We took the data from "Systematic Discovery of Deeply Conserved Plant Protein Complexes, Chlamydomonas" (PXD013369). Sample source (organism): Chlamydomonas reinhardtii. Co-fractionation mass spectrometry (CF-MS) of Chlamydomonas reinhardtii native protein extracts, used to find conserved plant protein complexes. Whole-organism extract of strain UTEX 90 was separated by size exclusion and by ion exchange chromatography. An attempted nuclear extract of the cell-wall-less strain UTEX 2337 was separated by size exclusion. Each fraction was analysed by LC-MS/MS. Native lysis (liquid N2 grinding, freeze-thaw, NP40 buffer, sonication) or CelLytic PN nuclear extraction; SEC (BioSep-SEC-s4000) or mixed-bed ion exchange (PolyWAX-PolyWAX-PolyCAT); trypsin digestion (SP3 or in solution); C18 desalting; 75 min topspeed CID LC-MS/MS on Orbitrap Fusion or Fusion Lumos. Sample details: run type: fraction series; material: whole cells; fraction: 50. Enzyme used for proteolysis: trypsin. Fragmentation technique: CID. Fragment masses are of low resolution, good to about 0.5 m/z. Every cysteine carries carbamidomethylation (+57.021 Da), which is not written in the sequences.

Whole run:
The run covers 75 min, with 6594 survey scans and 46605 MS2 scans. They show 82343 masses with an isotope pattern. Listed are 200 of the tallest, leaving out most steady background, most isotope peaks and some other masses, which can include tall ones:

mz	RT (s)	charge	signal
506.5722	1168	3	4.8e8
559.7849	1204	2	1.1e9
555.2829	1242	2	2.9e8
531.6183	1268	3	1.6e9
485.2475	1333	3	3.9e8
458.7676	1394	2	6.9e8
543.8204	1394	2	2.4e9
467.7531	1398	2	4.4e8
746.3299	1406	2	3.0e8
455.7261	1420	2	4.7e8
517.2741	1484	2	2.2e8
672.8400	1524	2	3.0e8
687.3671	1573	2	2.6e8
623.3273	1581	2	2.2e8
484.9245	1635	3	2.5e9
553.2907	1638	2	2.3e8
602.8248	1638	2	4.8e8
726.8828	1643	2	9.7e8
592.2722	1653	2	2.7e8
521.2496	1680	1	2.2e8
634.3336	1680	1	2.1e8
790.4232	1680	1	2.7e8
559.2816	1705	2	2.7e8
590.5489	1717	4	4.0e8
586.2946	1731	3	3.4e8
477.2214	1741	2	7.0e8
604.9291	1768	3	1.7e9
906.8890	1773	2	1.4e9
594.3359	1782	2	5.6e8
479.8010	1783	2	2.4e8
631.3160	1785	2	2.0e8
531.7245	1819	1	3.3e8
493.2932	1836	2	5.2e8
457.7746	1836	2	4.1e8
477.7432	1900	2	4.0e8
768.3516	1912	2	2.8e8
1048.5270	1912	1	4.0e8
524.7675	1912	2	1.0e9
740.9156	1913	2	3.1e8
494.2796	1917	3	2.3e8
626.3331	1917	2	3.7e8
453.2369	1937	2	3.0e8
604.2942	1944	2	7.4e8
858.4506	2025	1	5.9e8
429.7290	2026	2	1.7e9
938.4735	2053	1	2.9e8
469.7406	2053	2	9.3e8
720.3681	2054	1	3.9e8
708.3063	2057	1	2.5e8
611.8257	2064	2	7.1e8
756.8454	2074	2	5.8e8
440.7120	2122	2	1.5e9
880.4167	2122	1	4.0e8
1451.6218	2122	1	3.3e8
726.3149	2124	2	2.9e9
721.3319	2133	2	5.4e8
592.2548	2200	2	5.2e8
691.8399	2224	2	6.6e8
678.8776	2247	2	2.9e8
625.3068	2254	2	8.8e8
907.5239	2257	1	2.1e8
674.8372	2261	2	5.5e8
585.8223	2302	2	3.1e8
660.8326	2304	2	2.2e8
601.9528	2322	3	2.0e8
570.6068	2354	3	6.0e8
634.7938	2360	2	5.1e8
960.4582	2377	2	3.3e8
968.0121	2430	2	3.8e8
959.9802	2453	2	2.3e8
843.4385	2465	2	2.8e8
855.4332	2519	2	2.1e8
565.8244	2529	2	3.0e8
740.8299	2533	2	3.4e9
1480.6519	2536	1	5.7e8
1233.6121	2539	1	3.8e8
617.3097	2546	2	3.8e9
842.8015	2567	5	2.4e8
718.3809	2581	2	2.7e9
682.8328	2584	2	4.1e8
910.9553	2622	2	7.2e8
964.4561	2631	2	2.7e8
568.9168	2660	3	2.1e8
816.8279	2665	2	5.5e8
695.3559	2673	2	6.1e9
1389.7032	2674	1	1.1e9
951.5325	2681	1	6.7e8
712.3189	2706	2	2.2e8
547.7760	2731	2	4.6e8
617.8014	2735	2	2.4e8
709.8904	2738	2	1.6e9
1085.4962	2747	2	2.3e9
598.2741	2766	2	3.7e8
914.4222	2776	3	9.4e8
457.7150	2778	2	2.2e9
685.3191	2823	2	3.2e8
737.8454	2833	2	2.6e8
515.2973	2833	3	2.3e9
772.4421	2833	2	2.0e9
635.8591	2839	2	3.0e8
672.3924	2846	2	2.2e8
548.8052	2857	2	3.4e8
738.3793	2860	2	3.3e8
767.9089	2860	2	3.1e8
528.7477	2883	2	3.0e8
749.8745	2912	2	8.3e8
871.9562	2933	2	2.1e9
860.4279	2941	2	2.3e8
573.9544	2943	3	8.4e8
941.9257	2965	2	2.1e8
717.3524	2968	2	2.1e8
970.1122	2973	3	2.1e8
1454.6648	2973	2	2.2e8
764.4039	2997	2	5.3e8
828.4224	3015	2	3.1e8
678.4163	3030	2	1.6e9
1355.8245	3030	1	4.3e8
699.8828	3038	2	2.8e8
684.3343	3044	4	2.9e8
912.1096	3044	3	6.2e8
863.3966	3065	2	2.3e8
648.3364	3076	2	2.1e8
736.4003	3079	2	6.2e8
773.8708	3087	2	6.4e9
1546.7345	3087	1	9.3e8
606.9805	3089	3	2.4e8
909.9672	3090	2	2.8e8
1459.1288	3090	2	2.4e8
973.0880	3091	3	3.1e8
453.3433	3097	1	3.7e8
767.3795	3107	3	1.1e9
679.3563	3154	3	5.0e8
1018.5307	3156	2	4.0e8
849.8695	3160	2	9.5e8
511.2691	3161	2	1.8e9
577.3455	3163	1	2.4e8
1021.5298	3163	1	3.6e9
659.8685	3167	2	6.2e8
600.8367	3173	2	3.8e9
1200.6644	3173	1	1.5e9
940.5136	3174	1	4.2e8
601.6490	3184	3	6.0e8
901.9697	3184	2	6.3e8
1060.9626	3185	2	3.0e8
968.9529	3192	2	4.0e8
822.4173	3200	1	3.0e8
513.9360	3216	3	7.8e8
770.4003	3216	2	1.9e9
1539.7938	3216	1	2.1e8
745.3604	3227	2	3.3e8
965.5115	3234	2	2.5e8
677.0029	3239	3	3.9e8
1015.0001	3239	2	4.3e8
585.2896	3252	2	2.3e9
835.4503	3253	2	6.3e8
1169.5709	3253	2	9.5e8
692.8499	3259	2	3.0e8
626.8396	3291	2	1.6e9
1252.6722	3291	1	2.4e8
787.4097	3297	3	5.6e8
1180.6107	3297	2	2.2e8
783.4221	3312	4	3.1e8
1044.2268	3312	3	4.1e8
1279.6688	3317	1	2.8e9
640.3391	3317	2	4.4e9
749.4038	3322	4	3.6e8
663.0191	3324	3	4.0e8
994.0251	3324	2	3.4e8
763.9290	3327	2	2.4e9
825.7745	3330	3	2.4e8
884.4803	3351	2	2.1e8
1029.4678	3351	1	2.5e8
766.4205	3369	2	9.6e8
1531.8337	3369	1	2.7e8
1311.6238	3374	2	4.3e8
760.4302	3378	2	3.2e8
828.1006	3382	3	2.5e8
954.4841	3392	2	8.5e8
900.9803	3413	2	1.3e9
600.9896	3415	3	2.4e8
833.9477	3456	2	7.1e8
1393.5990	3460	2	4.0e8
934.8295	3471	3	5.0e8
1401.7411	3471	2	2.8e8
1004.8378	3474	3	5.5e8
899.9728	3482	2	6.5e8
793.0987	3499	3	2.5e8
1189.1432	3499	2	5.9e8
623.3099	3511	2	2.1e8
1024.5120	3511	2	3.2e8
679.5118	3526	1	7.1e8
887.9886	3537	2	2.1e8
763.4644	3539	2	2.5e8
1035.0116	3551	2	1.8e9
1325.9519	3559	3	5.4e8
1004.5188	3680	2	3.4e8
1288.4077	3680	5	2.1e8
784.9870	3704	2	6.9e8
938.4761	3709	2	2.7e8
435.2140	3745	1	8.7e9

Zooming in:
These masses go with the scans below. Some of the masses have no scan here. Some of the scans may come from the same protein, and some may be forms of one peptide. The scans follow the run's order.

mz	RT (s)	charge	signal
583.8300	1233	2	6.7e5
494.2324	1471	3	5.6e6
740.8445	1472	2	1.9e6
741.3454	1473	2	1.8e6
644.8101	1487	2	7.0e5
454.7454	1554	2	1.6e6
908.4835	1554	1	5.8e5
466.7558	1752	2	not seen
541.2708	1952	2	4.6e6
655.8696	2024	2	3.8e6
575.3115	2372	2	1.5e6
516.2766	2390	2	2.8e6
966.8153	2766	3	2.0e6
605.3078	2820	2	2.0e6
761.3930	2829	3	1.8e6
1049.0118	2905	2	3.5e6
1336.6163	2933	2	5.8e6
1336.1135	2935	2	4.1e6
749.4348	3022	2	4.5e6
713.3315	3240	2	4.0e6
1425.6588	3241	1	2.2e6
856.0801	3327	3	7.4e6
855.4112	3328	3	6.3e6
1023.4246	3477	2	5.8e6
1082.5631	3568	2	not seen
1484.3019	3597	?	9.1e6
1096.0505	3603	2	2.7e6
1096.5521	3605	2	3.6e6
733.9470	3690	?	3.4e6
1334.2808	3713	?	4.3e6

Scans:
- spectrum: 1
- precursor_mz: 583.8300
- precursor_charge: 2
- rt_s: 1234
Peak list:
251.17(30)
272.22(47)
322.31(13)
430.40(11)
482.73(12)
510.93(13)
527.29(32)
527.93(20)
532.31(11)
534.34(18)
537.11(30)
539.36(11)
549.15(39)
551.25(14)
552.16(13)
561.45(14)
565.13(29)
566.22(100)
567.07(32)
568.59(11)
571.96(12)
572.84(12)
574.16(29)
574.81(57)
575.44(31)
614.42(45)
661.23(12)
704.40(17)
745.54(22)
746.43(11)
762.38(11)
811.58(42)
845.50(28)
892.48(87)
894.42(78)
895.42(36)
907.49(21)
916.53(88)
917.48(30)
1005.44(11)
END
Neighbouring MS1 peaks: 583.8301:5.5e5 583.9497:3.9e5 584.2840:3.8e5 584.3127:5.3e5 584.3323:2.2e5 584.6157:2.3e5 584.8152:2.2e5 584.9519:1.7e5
ID: LHATLQQDLK
Confidence: almost certain
Ions assigned: 251.17 (b2+), 322.31 (b3+), 510.93 (b9++), 527.29 (y9++), 574.81 (precursor-H2O++), 845.50 (y7+), 907.49 (b8+), 916.53 (y8+), 917.48 (y8+ isotope)

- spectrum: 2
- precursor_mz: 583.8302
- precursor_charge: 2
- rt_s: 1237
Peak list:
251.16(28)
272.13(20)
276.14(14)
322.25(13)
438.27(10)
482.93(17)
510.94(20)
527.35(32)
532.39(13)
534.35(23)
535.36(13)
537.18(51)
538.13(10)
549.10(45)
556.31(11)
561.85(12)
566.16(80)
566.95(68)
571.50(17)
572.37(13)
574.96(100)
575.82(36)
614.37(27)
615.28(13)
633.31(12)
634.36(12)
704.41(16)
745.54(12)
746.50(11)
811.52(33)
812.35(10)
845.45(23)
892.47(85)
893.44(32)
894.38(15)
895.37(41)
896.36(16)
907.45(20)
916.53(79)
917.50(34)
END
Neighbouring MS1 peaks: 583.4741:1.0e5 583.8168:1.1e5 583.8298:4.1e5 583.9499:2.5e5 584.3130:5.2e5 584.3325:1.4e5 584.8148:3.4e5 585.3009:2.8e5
The same precursor as scan 1 and at about the same time. Shared peaks include scan 1's b2+, b3+, b8+, b9++, y7+, y8+ and y9++.
ID: LHATLQQDLK
Confidence: almost certain
Ions assigned: 251.16 (b2+), 322.25 (b3+), 510.94 (b9++), 527.35 (y9++), 574.96 (precursor-H2O++), 614.37 (y5-NH3+), 615.28 (y5-NH3+ isotope), 845.45 (y7+), 907.45 (b8+), 916.53 (y8+), 917.50 (y8+ isotope)

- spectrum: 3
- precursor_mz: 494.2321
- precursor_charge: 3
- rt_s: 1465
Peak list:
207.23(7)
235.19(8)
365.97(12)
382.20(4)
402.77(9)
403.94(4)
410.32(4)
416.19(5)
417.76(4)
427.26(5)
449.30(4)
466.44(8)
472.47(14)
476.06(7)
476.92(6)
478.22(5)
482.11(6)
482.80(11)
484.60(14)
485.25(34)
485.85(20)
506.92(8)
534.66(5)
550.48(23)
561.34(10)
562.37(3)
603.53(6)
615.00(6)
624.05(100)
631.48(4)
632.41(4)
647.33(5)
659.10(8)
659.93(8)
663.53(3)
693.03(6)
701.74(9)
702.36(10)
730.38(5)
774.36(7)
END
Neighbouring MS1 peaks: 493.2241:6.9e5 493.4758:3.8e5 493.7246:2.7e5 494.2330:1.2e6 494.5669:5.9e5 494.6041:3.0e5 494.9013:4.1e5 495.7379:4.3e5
ID: YAFSGGGATVEEHR
Confidence: highly likely
Ions assigned: 207.23 (a2+), 235.19 (b2+), 382.20 (b3+), 478.22 (y9++), 506.92 (y10++), 550.48 (y11++), 624.05 (y12++), 659.10 (y13++)

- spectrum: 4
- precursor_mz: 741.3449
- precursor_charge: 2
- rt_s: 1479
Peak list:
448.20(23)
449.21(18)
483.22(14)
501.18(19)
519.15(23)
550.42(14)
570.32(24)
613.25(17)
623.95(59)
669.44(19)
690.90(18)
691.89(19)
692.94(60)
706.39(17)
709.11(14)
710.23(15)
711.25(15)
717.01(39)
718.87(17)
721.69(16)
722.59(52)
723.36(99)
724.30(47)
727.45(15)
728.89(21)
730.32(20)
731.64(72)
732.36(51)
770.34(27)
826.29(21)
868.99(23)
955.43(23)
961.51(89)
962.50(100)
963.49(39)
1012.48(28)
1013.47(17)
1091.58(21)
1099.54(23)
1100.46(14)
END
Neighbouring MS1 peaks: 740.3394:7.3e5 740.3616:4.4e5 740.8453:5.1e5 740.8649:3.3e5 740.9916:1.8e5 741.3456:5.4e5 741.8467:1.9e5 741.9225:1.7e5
ID: YAFSGGGATVEEHR selected as M+1
Confidence: almost certain
Ions assigned: 550.42 (y11++), 570.32 (y4+), 623.95 (y12++), 669.44 (y5+), 711.25 (b8+), 731.64 (precursor-H2O++), 770.34 (y6+), 955.43 (y9+), 1012.48 (y10+), 1013.47 (y10+ isotope), 1099.54 (y11+), 1100.46 (y11+ isotope)

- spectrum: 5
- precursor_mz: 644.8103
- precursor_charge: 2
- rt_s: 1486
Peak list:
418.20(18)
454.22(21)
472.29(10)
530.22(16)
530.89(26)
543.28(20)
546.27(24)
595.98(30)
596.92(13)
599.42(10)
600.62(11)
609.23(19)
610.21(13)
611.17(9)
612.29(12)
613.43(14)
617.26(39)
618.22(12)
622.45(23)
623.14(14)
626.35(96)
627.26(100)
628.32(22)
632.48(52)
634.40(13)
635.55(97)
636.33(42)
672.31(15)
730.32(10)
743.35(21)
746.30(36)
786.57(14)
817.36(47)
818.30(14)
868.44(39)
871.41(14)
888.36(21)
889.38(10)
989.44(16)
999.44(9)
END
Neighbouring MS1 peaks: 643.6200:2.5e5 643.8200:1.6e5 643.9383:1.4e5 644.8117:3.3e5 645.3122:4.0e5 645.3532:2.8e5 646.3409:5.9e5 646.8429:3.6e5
ID: DIATAAEAQQDR
Confidence: almost certain
Ions assigned: 418.20 (y3+), 454.22 (b5-H2O+), 472.29 (b5+), 530.89 (y10++), 543.28 (b6+), 546.27 (y4+), 617.26 (y5+), 618.22 (y5+ isotope), 635.55 (precursor-H2O++), 672.31 (b7+), 743.35 (b8+), 746.30 (y6+), 817.36 (y7+), 818.30 (y7+ isotope), 871.41 (b9+), 888.36 (y8+), 889.38 (y8+ isotope), 989.44 (y9+), 999.44 (b10+)

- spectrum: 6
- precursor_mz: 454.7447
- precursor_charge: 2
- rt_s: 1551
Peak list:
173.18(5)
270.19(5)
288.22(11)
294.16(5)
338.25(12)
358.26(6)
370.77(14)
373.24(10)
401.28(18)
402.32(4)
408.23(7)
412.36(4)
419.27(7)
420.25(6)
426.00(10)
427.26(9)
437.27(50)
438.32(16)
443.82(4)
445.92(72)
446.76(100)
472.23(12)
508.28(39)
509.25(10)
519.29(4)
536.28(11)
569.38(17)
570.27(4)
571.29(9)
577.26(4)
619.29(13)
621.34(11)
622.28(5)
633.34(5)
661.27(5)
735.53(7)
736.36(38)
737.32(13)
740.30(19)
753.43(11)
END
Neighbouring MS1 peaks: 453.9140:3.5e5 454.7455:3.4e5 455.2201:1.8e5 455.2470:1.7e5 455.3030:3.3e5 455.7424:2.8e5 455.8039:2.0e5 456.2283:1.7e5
ID: ATDLAVYR
Confidence: almost certain
Ions assigned: 173.18 (b2+), 270.19 (b3-H2O+), 288.22 (b3+), 338.25 (y2+), 373.24 (a4+), 401.28 (b4+), 402.32 (b4+ isotope), 437.27 (y3+), 438.32 (y3+ isotope), 445.92 (precursor-H2O++), 472.23 (b5+), 508.28 (y4+), 509.25 (y4+ isotope), 571.29 (b6+), 621.34 (y5+), 622.28 (y5+ isotope), 736.36 (y6+), 737.32 (y6+ isotope)

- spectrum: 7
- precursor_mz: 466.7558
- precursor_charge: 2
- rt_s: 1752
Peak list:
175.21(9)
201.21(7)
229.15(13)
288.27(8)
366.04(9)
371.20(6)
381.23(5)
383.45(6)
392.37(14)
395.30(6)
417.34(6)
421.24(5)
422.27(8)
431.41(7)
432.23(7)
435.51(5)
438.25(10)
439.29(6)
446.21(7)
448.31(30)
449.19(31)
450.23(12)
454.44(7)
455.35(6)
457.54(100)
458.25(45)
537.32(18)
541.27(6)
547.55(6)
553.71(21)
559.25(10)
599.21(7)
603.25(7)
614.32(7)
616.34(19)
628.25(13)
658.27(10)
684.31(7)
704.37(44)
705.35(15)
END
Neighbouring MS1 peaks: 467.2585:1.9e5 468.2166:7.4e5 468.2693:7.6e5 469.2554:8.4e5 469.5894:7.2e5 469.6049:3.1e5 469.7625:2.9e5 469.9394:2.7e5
ID: VETSLDLR
Confidence: more likely than not
Ions assigned: 175.21 (y1+), 201.21 (a2+), 229.15 (b2+), 288.27 (y2+), 457.54 (precursor-H2O++), 603.25 (y5+), 704.37 (y6+), 705.35 (y6+ isotope)

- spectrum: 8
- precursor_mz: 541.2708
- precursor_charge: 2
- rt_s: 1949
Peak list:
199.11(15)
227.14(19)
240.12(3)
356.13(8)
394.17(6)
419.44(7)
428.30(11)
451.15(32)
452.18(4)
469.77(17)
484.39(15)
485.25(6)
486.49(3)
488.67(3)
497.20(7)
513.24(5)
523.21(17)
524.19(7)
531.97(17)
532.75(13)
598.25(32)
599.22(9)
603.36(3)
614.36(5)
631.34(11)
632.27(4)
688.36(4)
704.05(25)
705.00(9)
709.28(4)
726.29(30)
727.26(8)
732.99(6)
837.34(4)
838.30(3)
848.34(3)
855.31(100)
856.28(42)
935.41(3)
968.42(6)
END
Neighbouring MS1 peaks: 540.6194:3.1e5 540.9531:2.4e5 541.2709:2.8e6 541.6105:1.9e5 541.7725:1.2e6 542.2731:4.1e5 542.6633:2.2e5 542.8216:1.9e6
ID: LLEQFGCSK
Confidence: almost certain
Ions assigned: 199.11 (a2+), 227.14 (b2+), 356.13 (b3+), 394.17 (y3+), 428.30 (y7++), 451.15 (y4+), 452.18 (y4+ isotope), 484.39 (b4+), 485.25 (b4+ isotope), 598.25 (y5+), 599.22 (y5+ isotope), 603.36 (a5+), 614.36 (b5-NH3+), 631.34 (b5+), 632.27 (b5+ isotope), 688.36 (b6+), 709.28 (y6-NH3+), 726.29 (y6+), 727.26 (y6+ isotope), 837.34 (y7-H2O+), 848.34 (b7+), 855.31 (y7+), 856.28 (y7+ isotope), 935.41 (b8+), 968.42 (y8+)

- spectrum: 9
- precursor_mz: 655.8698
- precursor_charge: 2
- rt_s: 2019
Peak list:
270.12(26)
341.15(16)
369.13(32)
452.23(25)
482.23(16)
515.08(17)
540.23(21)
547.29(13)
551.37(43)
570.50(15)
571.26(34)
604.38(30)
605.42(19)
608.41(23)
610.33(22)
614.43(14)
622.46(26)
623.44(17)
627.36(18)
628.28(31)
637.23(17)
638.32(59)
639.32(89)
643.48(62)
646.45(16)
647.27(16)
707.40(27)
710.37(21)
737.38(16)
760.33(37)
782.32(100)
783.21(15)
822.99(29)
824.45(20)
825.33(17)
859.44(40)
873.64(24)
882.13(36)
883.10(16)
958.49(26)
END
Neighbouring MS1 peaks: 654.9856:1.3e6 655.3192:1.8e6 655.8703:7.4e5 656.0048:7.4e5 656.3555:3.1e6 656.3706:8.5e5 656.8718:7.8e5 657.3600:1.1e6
ID: GPVVVVVGPTDSGK
Confidence: highly likely
Ions assigned: 452.23 (b5+), 551.37 (b6+), 604.38 (y6+), 627.36 (y13++), 707.40 (b8+), 760.33 (y8+), 859.44 (y9+), 958.49 (y10+)

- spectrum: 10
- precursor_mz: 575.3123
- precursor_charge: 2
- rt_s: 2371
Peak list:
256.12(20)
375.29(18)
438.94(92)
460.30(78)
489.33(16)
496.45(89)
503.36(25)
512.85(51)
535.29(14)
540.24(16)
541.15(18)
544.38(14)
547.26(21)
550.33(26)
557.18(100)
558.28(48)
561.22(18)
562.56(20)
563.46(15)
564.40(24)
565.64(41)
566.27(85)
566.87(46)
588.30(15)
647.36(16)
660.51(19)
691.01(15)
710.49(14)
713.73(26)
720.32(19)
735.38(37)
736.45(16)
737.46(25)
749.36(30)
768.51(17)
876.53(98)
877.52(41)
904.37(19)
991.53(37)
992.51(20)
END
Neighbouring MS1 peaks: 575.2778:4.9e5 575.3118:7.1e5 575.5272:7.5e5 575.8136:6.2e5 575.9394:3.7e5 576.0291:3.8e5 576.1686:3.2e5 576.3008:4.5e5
ID: GTDPYLTAALK
Confidence: highly likely
Ions assigned: 256.12 (b3-H2O+), 438.94 (y8++), 496.45 (y9++), 503.36 (y5+), 566.27 (precursor-H2O++), 647.36 (b6+), 720.32 (a7+), 876.53 (y8+), 877.52 (y8+ isotope), 991.53 (y9+), 992.51 (y9+ isotope)

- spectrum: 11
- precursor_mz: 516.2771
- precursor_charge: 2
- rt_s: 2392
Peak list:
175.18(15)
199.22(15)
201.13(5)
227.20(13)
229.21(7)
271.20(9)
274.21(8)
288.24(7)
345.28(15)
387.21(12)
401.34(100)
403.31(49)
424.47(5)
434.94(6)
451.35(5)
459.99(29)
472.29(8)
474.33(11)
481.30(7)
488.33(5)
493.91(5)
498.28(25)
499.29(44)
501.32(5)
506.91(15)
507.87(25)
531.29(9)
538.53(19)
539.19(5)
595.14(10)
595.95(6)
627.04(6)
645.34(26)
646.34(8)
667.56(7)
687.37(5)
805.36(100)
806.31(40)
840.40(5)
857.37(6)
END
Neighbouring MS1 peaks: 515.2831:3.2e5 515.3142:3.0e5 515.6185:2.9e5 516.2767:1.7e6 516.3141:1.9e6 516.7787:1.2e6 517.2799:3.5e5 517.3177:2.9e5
ID: LLCNWAVR
Confidence: almost certain
Ions assigned: 175.18 (y1+), 199.22 (a2+), 227.20 (b2+), 274.21 (y2+), 345.28 (y3+), 387.21 (b3+), 403.31 (y6++), 459.99 (y7++), 501.32 (b4+), 531.29 (y4+), 645.34 (y5+), 646.34 (y5+ isotope), 687.37 (b5+), 805.36 (y6+), 806.31 (y6+ isotope), 840.40 (b7-NH3+), 857.37 (b7+)

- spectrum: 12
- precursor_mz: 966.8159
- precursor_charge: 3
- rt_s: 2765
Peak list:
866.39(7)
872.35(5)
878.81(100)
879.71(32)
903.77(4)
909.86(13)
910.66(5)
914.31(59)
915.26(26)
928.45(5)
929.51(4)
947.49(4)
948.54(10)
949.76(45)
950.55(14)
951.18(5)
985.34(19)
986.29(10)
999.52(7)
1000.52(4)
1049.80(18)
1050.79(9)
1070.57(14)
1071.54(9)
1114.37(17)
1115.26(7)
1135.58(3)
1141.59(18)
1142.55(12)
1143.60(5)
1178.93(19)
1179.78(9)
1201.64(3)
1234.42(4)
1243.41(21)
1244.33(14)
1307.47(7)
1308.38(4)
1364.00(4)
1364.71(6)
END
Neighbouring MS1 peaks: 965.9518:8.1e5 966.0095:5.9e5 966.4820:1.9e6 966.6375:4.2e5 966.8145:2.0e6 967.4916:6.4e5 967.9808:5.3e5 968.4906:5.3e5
ID: no confident match

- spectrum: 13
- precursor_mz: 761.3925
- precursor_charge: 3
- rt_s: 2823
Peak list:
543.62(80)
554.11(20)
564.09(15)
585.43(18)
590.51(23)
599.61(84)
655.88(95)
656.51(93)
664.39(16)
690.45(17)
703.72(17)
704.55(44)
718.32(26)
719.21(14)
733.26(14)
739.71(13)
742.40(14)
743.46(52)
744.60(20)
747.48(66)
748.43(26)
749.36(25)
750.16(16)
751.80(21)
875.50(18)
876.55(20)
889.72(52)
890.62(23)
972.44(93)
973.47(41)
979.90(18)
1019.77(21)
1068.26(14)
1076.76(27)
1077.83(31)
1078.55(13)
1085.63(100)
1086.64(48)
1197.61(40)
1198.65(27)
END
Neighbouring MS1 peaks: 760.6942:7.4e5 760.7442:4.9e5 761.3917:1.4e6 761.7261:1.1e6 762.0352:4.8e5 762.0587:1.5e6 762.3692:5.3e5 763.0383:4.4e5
ID: VRDYFYGAPGAPLQPATMTVK
Confidence: highly likely
Ions assigned: 543.62 (y10++), 564.09 (b10++), 590.51 (b11-H2O++), 599.61 (b11++), 655.88 (y13++), 664.39 (b5-NH3+), 704.55 (b13++), 747.48 (y7+), 748.43 (y7+ isotope), 875.50 (y8+), 972.44 (b8+), 973.47 (b8+ isotope), 1085.63 (y10+), 1086.64 (y10+ isotope), 1197.61 (b11+), 1198.65 (b11+ isotope)

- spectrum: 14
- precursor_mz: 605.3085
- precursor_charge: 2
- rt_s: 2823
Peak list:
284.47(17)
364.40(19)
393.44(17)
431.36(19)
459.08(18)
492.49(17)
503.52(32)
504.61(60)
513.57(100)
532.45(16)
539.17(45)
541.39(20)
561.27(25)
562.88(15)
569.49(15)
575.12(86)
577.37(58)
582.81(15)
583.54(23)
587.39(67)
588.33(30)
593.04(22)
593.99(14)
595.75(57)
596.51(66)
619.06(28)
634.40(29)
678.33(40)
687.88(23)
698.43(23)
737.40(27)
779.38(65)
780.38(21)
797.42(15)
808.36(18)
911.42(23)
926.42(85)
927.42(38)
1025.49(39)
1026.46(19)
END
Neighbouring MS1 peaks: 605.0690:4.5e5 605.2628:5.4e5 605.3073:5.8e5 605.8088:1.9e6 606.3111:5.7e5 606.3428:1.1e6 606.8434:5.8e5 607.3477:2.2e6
ID: LAVFTWQGCK
Confidence: almost certain
Ions assigned: 364.40 (y3+), 431.36 (b4+), 513.57 (y8++), 532.45 (b5+), 596.51 (precursor-H2O++), 678.33 (y5+), 779.38 (y6+), 780.38 (y6+ isotope), 926.42 (y7+), 927.42 (y7+ isotope), 1025.49 (y8+), 1026.46 (y8+ isotope)

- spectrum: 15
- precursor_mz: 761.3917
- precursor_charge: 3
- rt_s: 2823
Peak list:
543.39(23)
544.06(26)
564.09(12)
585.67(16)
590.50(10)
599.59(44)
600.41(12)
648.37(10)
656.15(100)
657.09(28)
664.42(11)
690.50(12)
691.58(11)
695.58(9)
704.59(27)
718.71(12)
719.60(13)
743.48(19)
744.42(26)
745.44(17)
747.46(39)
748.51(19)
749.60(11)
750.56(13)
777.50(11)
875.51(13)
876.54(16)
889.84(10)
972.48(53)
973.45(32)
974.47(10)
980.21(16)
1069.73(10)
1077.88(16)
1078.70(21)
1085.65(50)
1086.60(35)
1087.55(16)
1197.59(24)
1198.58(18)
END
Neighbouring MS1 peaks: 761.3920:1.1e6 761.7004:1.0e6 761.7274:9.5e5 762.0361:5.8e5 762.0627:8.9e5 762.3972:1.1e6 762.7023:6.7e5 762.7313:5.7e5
The same precursor as scan 13 and at about the same time. The peaks in common include that scan's b11+, b11++, b13++, y7+, y8+, y10+, y10++ and y13++.
ID: VRDYFYGAPGAPLQPATMTVK
Confidence: highly likely
Ions assigned: 543.39 (y10++), 564.09 (b10++), 590.50 (b11-H2O++), 599.59 (b11++), 656.15 (y13++), 695.58 (b13-H2O++), 704.59 (b13++), 747.46 (y7+), 748.51 (y7+ isotope), 875.51 (y8+), 972.48 (b8+), 973.45 (b8+ isotope), 1085.65 (y10+), 1086.60 (y10+ isotope), 1197.59 (b11+), 1198.58 (b11+ isotope)

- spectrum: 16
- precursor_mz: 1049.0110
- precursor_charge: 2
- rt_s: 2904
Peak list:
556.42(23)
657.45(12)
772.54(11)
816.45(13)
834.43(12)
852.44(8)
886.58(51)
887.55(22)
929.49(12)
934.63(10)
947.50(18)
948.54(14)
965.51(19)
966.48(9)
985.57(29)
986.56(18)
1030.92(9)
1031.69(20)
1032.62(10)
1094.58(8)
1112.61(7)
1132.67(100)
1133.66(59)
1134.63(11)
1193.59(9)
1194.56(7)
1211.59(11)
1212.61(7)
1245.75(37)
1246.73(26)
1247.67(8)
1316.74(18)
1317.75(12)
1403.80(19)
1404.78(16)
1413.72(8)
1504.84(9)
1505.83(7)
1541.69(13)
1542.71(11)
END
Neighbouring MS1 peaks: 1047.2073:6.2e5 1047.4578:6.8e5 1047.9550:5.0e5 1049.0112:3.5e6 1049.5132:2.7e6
ID: MSASDTTSAIFVNDTPAQIK
Confidence: almost certain
Ions assigned: 556.42 (y5+), 657.45 (y6+), 772.54 (y7+), 834.43 (b9-H2O+), 852.44 (b9+), 886.58 (y8+), 887.55 (y8+ isotope), 947.50 (b10-H2O+), 948.54 (b10-H2O+ isotope), 965.51 (b10+), 966.48 (b10+ isotope), 985.57 (y9+), 986.56 (y9+ isotope), 1094.58 (b11-H2O+), 1112.61 (b11+), 1132.67 (y10+), 1133.66 (y10+ isotope), 1193.59 (b12-H2O+), 1211.59 (b12+), 1212.61 (b12+ isotope), 1245.75 (y11+), 1246.73 (y11+ isotope), 1316.74 (y12+), 1317.75 (y12+ isotope), 1403.80 (y13+), 1404.78 (y13+ isotope), 1504.84 (y14+), 1505.83 (y14+ isotope), 1541.69 (b15+), 1542.71 (b15+ isotope)

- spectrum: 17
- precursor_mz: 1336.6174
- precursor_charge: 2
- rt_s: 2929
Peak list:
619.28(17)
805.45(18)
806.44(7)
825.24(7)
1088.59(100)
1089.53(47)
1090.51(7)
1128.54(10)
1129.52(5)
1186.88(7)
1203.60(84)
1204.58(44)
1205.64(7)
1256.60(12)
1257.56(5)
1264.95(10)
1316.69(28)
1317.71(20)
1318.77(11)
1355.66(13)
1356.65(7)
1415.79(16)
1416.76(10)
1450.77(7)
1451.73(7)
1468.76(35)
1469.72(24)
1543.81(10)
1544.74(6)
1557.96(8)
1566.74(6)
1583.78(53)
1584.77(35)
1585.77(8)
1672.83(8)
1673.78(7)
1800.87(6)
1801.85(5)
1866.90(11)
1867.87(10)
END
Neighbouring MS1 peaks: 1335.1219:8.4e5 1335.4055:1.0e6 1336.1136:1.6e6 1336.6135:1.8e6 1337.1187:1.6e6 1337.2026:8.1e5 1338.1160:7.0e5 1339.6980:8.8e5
ID: VEAAQEGGEQEQVIDPWSVSGGADGR selected as M+1
Confidence: highly likely
Ions assigned: 619.28 (y7+), 805.45 (y9+), 806.44 (y9+ isotope), 1088.59 (y11+), 1089.53 (y11+ isotope), 1128.54 (b11+), 1129.52 (b11+ isotope), 1186.88 (y23++), 1203.60 (y12+), 1204.58 (y12+ isotope), 1256.60 (b12+), 1257.56 (b12+ isotope), 1316.69 (y13+), 1317.71 (y13+ isotope), 1355.66 (b13+), 1356.65 (b13+ isotope), 1415.79 (y14+), 1416.76 (y14+ isotope), 1450.77 (b14-H2O+), 1468.76 (b14+), 1469.72 (b14+ isotope), 1543.81 (y15+), 1544.74 (y15+ isotope), 1566.74 (b15-NH3+), 1583.78 (b15+), 1584.77 (b15+ isotope), 1672.83 (y16+), 1673.78 (y16+ isotope), 1800.87 (y17+), 1801.85 (y17+ isotope), 1866.90 (b17+), 1867.87 (b17+ isotope)

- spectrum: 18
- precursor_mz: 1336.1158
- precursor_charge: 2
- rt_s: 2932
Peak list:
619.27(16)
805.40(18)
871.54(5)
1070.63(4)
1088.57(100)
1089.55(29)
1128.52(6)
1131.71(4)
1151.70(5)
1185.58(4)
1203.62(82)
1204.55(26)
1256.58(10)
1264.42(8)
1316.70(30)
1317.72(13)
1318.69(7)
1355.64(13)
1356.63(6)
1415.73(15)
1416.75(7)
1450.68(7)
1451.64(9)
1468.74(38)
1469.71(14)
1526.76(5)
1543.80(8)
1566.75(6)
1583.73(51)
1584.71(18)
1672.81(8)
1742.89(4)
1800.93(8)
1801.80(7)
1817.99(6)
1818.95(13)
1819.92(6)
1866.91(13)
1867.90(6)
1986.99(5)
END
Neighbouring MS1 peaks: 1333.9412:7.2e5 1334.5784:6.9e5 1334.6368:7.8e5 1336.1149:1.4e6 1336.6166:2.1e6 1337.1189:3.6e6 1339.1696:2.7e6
ID: VEAAQEGGEQEQVIDPWSVSGGADGR
Confidence: highly likely
Ions assigned: 619.27 (y7+), 805.40 (y9+), 871.54 (b9+), 1070.63 (y11-H2O+), 1088.57 (y11+), 1089.55 (y11+ isotope), 1128.52 (b11+), 1185.58 (y12-H2O+), 1203.62 (y12+), 1204.55 (y12+ isotope), 1256.58 (b12+), 1316.70 (y13+), 1317.72 (y13+ isotope), 1355.64 (b13+), 1356.63 (b13+ isotope), 1415.73 (y14+), 1416.75 (y14+ isotope), 1450.68 (b14-H2O+), 1451.64 (b14-NH3+), 1468.74 (b14+), 1469.71 (b14+ isotope), 1526.76 (y15-NH3+), 1543.80 (y15+), 1566.75 (b15-NH3+), 1583.73 (b15+), 1584.71 (b15+ isotope), 1672.81 (y16+), 1800.93 (y17+), 1801.80 (y17+ isotope), 1866.91 (b17+), 1867.90 (b17+ isotope), 1986.99 (y19+)

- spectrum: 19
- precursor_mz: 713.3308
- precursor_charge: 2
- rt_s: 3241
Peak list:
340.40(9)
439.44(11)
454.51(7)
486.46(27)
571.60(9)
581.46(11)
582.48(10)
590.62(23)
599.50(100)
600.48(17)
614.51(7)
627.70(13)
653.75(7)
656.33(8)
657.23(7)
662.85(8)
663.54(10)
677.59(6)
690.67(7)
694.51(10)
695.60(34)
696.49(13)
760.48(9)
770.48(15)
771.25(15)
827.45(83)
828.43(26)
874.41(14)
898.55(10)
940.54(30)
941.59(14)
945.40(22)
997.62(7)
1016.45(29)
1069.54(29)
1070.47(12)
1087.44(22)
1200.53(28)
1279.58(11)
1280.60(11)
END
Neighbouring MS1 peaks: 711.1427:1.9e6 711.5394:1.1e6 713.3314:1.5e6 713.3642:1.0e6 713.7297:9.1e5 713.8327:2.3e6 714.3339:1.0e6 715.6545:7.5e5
ID: DLQEILDCYEK
Confidence: almost certain
Ions assigned: 340.40 (b3-NH3+), 439.44 (y3+), 486.46 (b4+), 581.46 (b5-H2O+ or y4-H2O+), 694.51 (b6-H2O+), 827.45 (y6+), 828.43 (y6+ isotope), 940.54 (y7+), 941.59 (y7+ isotope), 1069.54 (y8+), 1070.47 (y8+ isotope), 1279.58 (b10+), 1280.60 (b10+ isotope)

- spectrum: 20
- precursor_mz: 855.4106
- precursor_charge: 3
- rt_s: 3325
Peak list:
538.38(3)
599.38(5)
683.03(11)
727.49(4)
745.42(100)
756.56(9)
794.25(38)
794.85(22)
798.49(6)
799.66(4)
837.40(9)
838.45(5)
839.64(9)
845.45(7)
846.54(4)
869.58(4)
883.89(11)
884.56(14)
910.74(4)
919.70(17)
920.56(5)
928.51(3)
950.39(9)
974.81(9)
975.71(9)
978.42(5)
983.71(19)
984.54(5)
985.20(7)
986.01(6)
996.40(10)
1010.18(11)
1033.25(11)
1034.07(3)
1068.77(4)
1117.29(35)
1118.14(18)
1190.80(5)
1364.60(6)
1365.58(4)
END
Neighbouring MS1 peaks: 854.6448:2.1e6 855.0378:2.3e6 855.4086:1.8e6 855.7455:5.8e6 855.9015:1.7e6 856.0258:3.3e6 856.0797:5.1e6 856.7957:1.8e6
ID: IAFPAVQAAPSFPDCFPHMFGTR
Confidence: almost certain
Ions assigned: 599.38 (b6+), 683.03 (y11++), 727.49 (b7+), 745.42 (y20+++), 756.56 (y12++), 794.25 (y21+++), 798.49 (b8+), 839.64 (y14-H2O++), 845.45 (y7+), 846.54 (y7+ isotope), 869.58 (b9+), 883.89 (y15++), 919.70 (y16++), 974.81 (y17-H2O++ or y17-NH3++), 983.71 (y17++), 1033.25 (y18++), 1068.77 (y19++), 1117.29 (y20++), 1190.80 (y21++), 1364.60 (y11+), 1365.58 (y11+ isotope)

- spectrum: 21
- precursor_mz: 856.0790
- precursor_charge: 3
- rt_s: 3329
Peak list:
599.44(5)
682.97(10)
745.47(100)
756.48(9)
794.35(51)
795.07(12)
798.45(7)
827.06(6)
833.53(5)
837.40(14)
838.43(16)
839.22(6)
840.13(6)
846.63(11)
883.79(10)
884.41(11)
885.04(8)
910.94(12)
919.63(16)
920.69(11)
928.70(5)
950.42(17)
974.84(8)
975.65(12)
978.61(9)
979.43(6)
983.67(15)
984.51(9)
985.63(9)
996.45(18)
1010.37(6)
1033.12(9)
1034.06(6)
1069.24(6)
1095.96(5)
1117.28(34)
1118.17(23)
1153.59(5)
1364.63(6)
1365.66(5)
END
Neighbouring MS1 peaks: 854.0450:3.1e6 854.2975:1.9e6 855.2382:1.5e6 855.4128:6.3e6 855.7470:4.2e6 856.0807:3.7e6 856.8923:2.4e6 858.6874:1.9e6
ID: IAFPAVQAAPSFPDCFPHMFGTR selected as M+2
Confidence: highly likely
Ions assigned: 599.44 (b6+), 682.97 (y11++), 745.47 (y20+++), 756.48 (y12++), 794.35 (y21+++), 798.45 (b8+), 883.79 (y15++), 919.63 (y16++), 983.67 (y17++), 1033.12 (y18++), 1117.28 (y20++), 1364.63 (y11+), 1365.66 (y11+ isotope)

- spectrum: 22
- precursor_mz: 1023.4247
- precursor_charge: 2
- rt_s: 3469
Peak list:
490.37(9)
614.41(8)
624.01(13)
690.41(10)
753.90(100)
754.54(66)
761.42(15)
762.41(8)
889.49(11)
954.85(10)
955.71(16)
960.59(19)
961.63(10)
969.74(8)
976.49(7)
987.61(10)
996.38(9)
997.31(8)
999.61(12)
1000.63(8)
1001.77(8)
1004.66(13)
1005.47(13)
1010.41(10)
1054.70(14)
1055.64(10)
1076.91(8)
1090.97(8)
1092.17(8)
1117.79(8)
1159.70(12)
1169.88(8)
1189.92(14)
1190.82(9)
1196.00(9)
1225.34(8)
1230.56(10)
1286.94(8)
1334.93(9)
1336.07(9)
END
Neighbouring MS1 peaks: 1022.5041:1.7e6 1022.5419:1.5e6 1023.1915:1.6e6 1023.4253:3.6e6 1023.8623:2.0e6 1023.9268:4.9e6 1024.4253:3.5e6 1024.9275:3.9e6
ID: none found

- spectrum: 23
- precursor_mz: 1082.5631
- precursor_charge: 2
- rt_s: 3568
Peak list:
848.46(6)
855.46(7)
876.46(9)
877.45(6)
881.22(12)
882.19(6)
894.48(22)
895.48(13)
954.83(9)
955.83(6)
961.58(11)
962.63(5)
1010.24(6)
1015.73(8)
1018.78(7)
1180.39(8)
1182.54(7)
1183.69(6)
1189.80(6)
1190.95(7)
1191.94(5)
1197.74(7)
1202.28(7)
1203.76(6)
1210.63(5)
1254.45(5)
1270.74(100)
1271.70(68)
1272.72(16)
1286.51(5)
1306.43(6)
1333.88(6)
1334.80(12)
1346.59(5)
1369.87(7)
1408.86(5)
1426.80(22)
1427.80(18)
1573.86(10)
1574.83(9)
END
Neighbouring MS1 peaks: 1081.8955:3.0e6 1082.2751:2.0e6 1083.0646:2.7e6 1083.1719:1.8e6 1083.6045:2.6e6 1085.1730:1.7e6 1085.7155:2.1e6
ID: YLQDAFGVPLVIQLTDDEK
Confidence: highly likely
Ions assigned: 848.46 (y7+), 876.46 (b8-H2O+), 894.48 (b8+), 895.48 (b8+ isotope), 961.58 (y8+), 962.63 (y8+ isotope), 1203.76 (b11+), 1270.74 (y11+), 1271.70 (y11+ isotope), 1369.87 (y12+), 1408.86 (y13-H2O+), 1426.80 (y13+), 1573.86 (y14+), 1574.83 (y14+ isotope)

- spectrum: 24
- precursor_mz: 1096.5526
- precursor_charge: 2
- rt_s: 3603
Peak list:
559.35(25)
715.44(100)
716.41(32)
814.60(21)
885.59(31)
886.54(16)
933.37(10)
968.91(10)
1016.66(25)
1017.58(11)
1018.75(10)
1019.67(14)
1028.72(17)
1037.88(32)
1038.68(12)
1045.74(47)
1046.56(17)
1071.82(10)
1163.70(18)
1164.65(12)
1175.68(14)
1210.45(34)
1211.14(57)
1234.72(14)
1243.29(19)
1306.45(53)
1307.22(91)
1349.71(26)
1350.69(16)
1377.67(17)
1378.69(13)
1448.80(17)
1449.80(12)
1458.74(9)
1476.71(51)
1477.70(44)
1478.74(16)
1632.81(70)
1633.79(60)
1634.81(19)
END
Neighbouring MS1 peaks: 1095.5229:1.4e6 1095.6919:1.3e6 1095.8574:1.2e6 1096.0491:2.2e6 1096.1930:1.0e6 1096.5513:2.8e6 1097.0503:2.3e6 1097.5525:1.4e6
ID: AQVTDEVVDAFMAVRPMNVV selected as M+1
Confidence: almost certain
Ions assigned: 559.35 (y5+), 715.44 (y6+), 716.41 (y6+ isotope), 814.60 (y7+), 885.59 (y8+), 886.54 (y8+ isotope), 1016.66 (y9+), 1017.58 (y9+ isotope), 1028.72 (b19-H2O++ or b10+), 1163.70 (y10+), 1164.65 (y10+ isotope), 1175.68 (b11+), 1234.72 (y11+), 1349.71 (y12+), 1350.69 (y12+ isotope), 1377.67 (b13+), 1378.69 (b13+ isotope), 1448.80 (y13+), 1449.80 (y13+ isotope), 1458.74 (b14-H2O+), 1476.71 (b14+), 1477.70 (b14+ isotope), 1632.81 (b15+), 1633.79 (b15+ isotope)

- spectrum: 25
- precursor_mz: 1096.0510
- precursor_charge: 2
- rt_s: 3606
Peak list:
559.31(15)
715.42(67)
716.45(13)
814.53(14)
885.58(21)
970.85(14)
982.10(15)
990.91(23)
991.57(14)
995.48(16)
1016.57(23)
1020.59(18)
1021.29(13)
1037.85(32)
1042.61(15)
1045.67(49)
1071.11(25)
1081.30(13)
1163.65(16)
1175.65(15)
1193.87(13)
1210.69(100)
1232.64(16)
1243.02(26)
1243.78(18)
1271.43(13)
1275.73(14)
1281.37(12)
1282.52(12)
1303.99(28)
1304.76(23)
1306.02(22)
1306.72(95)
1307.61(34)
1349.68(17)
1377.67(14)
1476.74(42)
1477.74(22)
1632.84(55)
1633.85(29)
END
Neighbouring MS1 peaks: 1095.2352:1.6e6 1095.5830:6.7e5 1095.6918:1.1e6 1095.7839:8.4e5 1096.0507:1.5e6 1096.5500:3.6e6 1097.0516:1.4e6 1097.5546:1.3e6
ID: AQVTDEVVDAFMAVRPMNVV
Confidence: highly likely
Ions assigned: 559.31 (y5+), 715.42 (y6+), 716.45 (y6+ isotope), 814.53 (y7+), 885.58 (y8+), 1016.57 (y9+), 1037.85 (b19++), 1163.65 (y10+), 1175.65 (b11+), 1306.72 (b12+), 1307.61 (b12+ isotope), 1349.68 (y12+), 1377.67 (b13+), 1476.74 (b14+), 1477.74 (b14+ isotope), 1632.84 (b15+), 1633.85 (b15+ isotope)

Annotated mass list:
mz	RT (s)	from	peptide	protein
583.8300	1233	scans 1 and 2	LHATLQQDLK	Protein CLP1 homolog (A0A2K3DYJ8)
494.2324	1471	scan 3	YAFSGGGATVEEHR	Tryptophan--tRNA ligase, cytoplasmic (A8J5U1)
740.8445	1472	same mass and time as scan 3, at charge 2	YAFSGGGATVEEHR	Tryptophan--tRNA ligase, cytoplasmic (A8J5U1)
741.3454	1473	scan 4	YAFSGGGATVEEHR selected as M+1	Tryptophan--tRNA ligase, cytoplasmic (A8J5U1)
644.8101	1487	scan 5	DIATAAEAQQDR	SET domain-containing protein (A0A2K3CVY7)
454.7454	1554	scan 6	ATDLAVYR	Protein CLP1 homolog (A0A2K3DYJ8)
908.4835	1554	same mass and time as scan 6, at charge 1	ATDLAVYR	Protein CLP1 homolog (A0A2K3DYJ8)
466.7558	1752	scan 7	VETSLDLR (uncertain)	SET domain-containing protein (A0A2K3CVY7), if the peptide is right
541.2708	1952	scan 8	LLEQFGCSK	Tryptophan--tRNA ligase, cytoplasmic (A8J5U1)
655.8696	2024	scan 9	GPVVVVVGPTDSGK	Protein CLP1 homolog (A0A2K3DYJ8)
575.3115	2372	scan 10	GTDPYLTAALK	SET domain-containing protein (A0A2K3CVY7)
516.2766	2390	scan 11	LLCNWAVR	Protein CLP1 homolog (A0A2K3DYJ8)
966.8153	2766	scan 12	unassigned	-
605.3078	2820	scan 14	LAVFTWQGCK	Protein CLP1 homolog (A0A2K3DYJ8)
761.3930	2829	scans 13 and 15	VRDYFYGAPGAPLQPATMTVK	Protein CLP1 homolog (A0A2K3DYJ8)
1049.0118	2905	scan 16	MSASDTTSAIFVNDTPAQIK	Tryptophan--tRNA ligase, cytoplasmic (A8J5U1)
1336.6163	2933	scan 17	VEAAQEGGEQEQVIDPWSVSGGADGR selected as M+1	Tryptophan--tRNA ligase, cytoplasmic (A8J5U1)
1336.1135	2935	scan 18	VEAAQEGGEQEQVIDPWSVSGGADGR	Tryptophan--tRNA ligase, cytoplasmic (A8J5U1)
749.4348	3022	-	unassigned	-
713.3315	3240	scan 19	DLQEILDCYEK	Tryptophan--tRNA ligase, cytoplasmic (A8J5U1)
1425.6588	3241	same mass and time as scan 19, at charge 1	DLQEILDCYEK	Tryptophan--tRNA ligase, cytoplasmic (A8J5U1)
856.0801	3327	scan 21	IAFPAVQAAPSFPDCFPHMFGTR selected as M+2	Tryptophan--tRNA ligase, cytoplasmic (A8J5U1)
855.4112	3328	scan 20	IAFPAVQAAPSFPDCFPHMFGTR	Tryptophan--tRNA ligase, cytoplasmic (A8J5U1)
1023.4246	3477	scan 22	unassigned	-
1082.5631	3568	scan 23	YLQDAFGVPLVIQLTDDEK	Tryptophan--tRNA ligase, cytoplasmic (A8J5U1)
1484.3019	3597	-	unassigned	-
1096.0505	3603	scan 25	AQVTDEVVDAFMAVRPMNVV	Tryptophan--tRNA ligase, cytoplasmic (A8J5U1)
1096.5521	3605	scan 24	AQVTDEVVDAFMAVRPMNVV selected as M+1	Tryptophan--tRNA ligase, cytoplasmic (A8J5U1)
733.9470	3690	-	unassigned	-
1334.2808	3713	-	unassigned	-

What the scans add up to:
- Scans 1, 2, 6, 9, 11, 13, 14 and 15: 6 peptides of Protein CLP1 homolog (CHLRE_03g194800v5, A0A2K3DYJ8). These scans cover residues 59-68, 118-131, 137-144, 265-274 and 307-335 of its 431 residues.
- Scans 3, 4, 8, 16, 17, 18, 19, 20, 21, 23, 24 and 25: 8 peptides of Tryptophan--tRNA ligase, cytoplasmic (CHLRE_12g522350v5, A8J5U1). These scans cover residues 8-33, 39-47, 78-88, 118-136, 212-234, 284-303, 309-322 and 384-403 of its 403 residues.
- Scans 5 and 10: 2 peptides of SET domain-containing protein (CHLRE_16g679781v5, A0A2K3CVY7). These scans cover residues 177-188 and 368-378 of its 469 residues. Scan 7 may belong here too.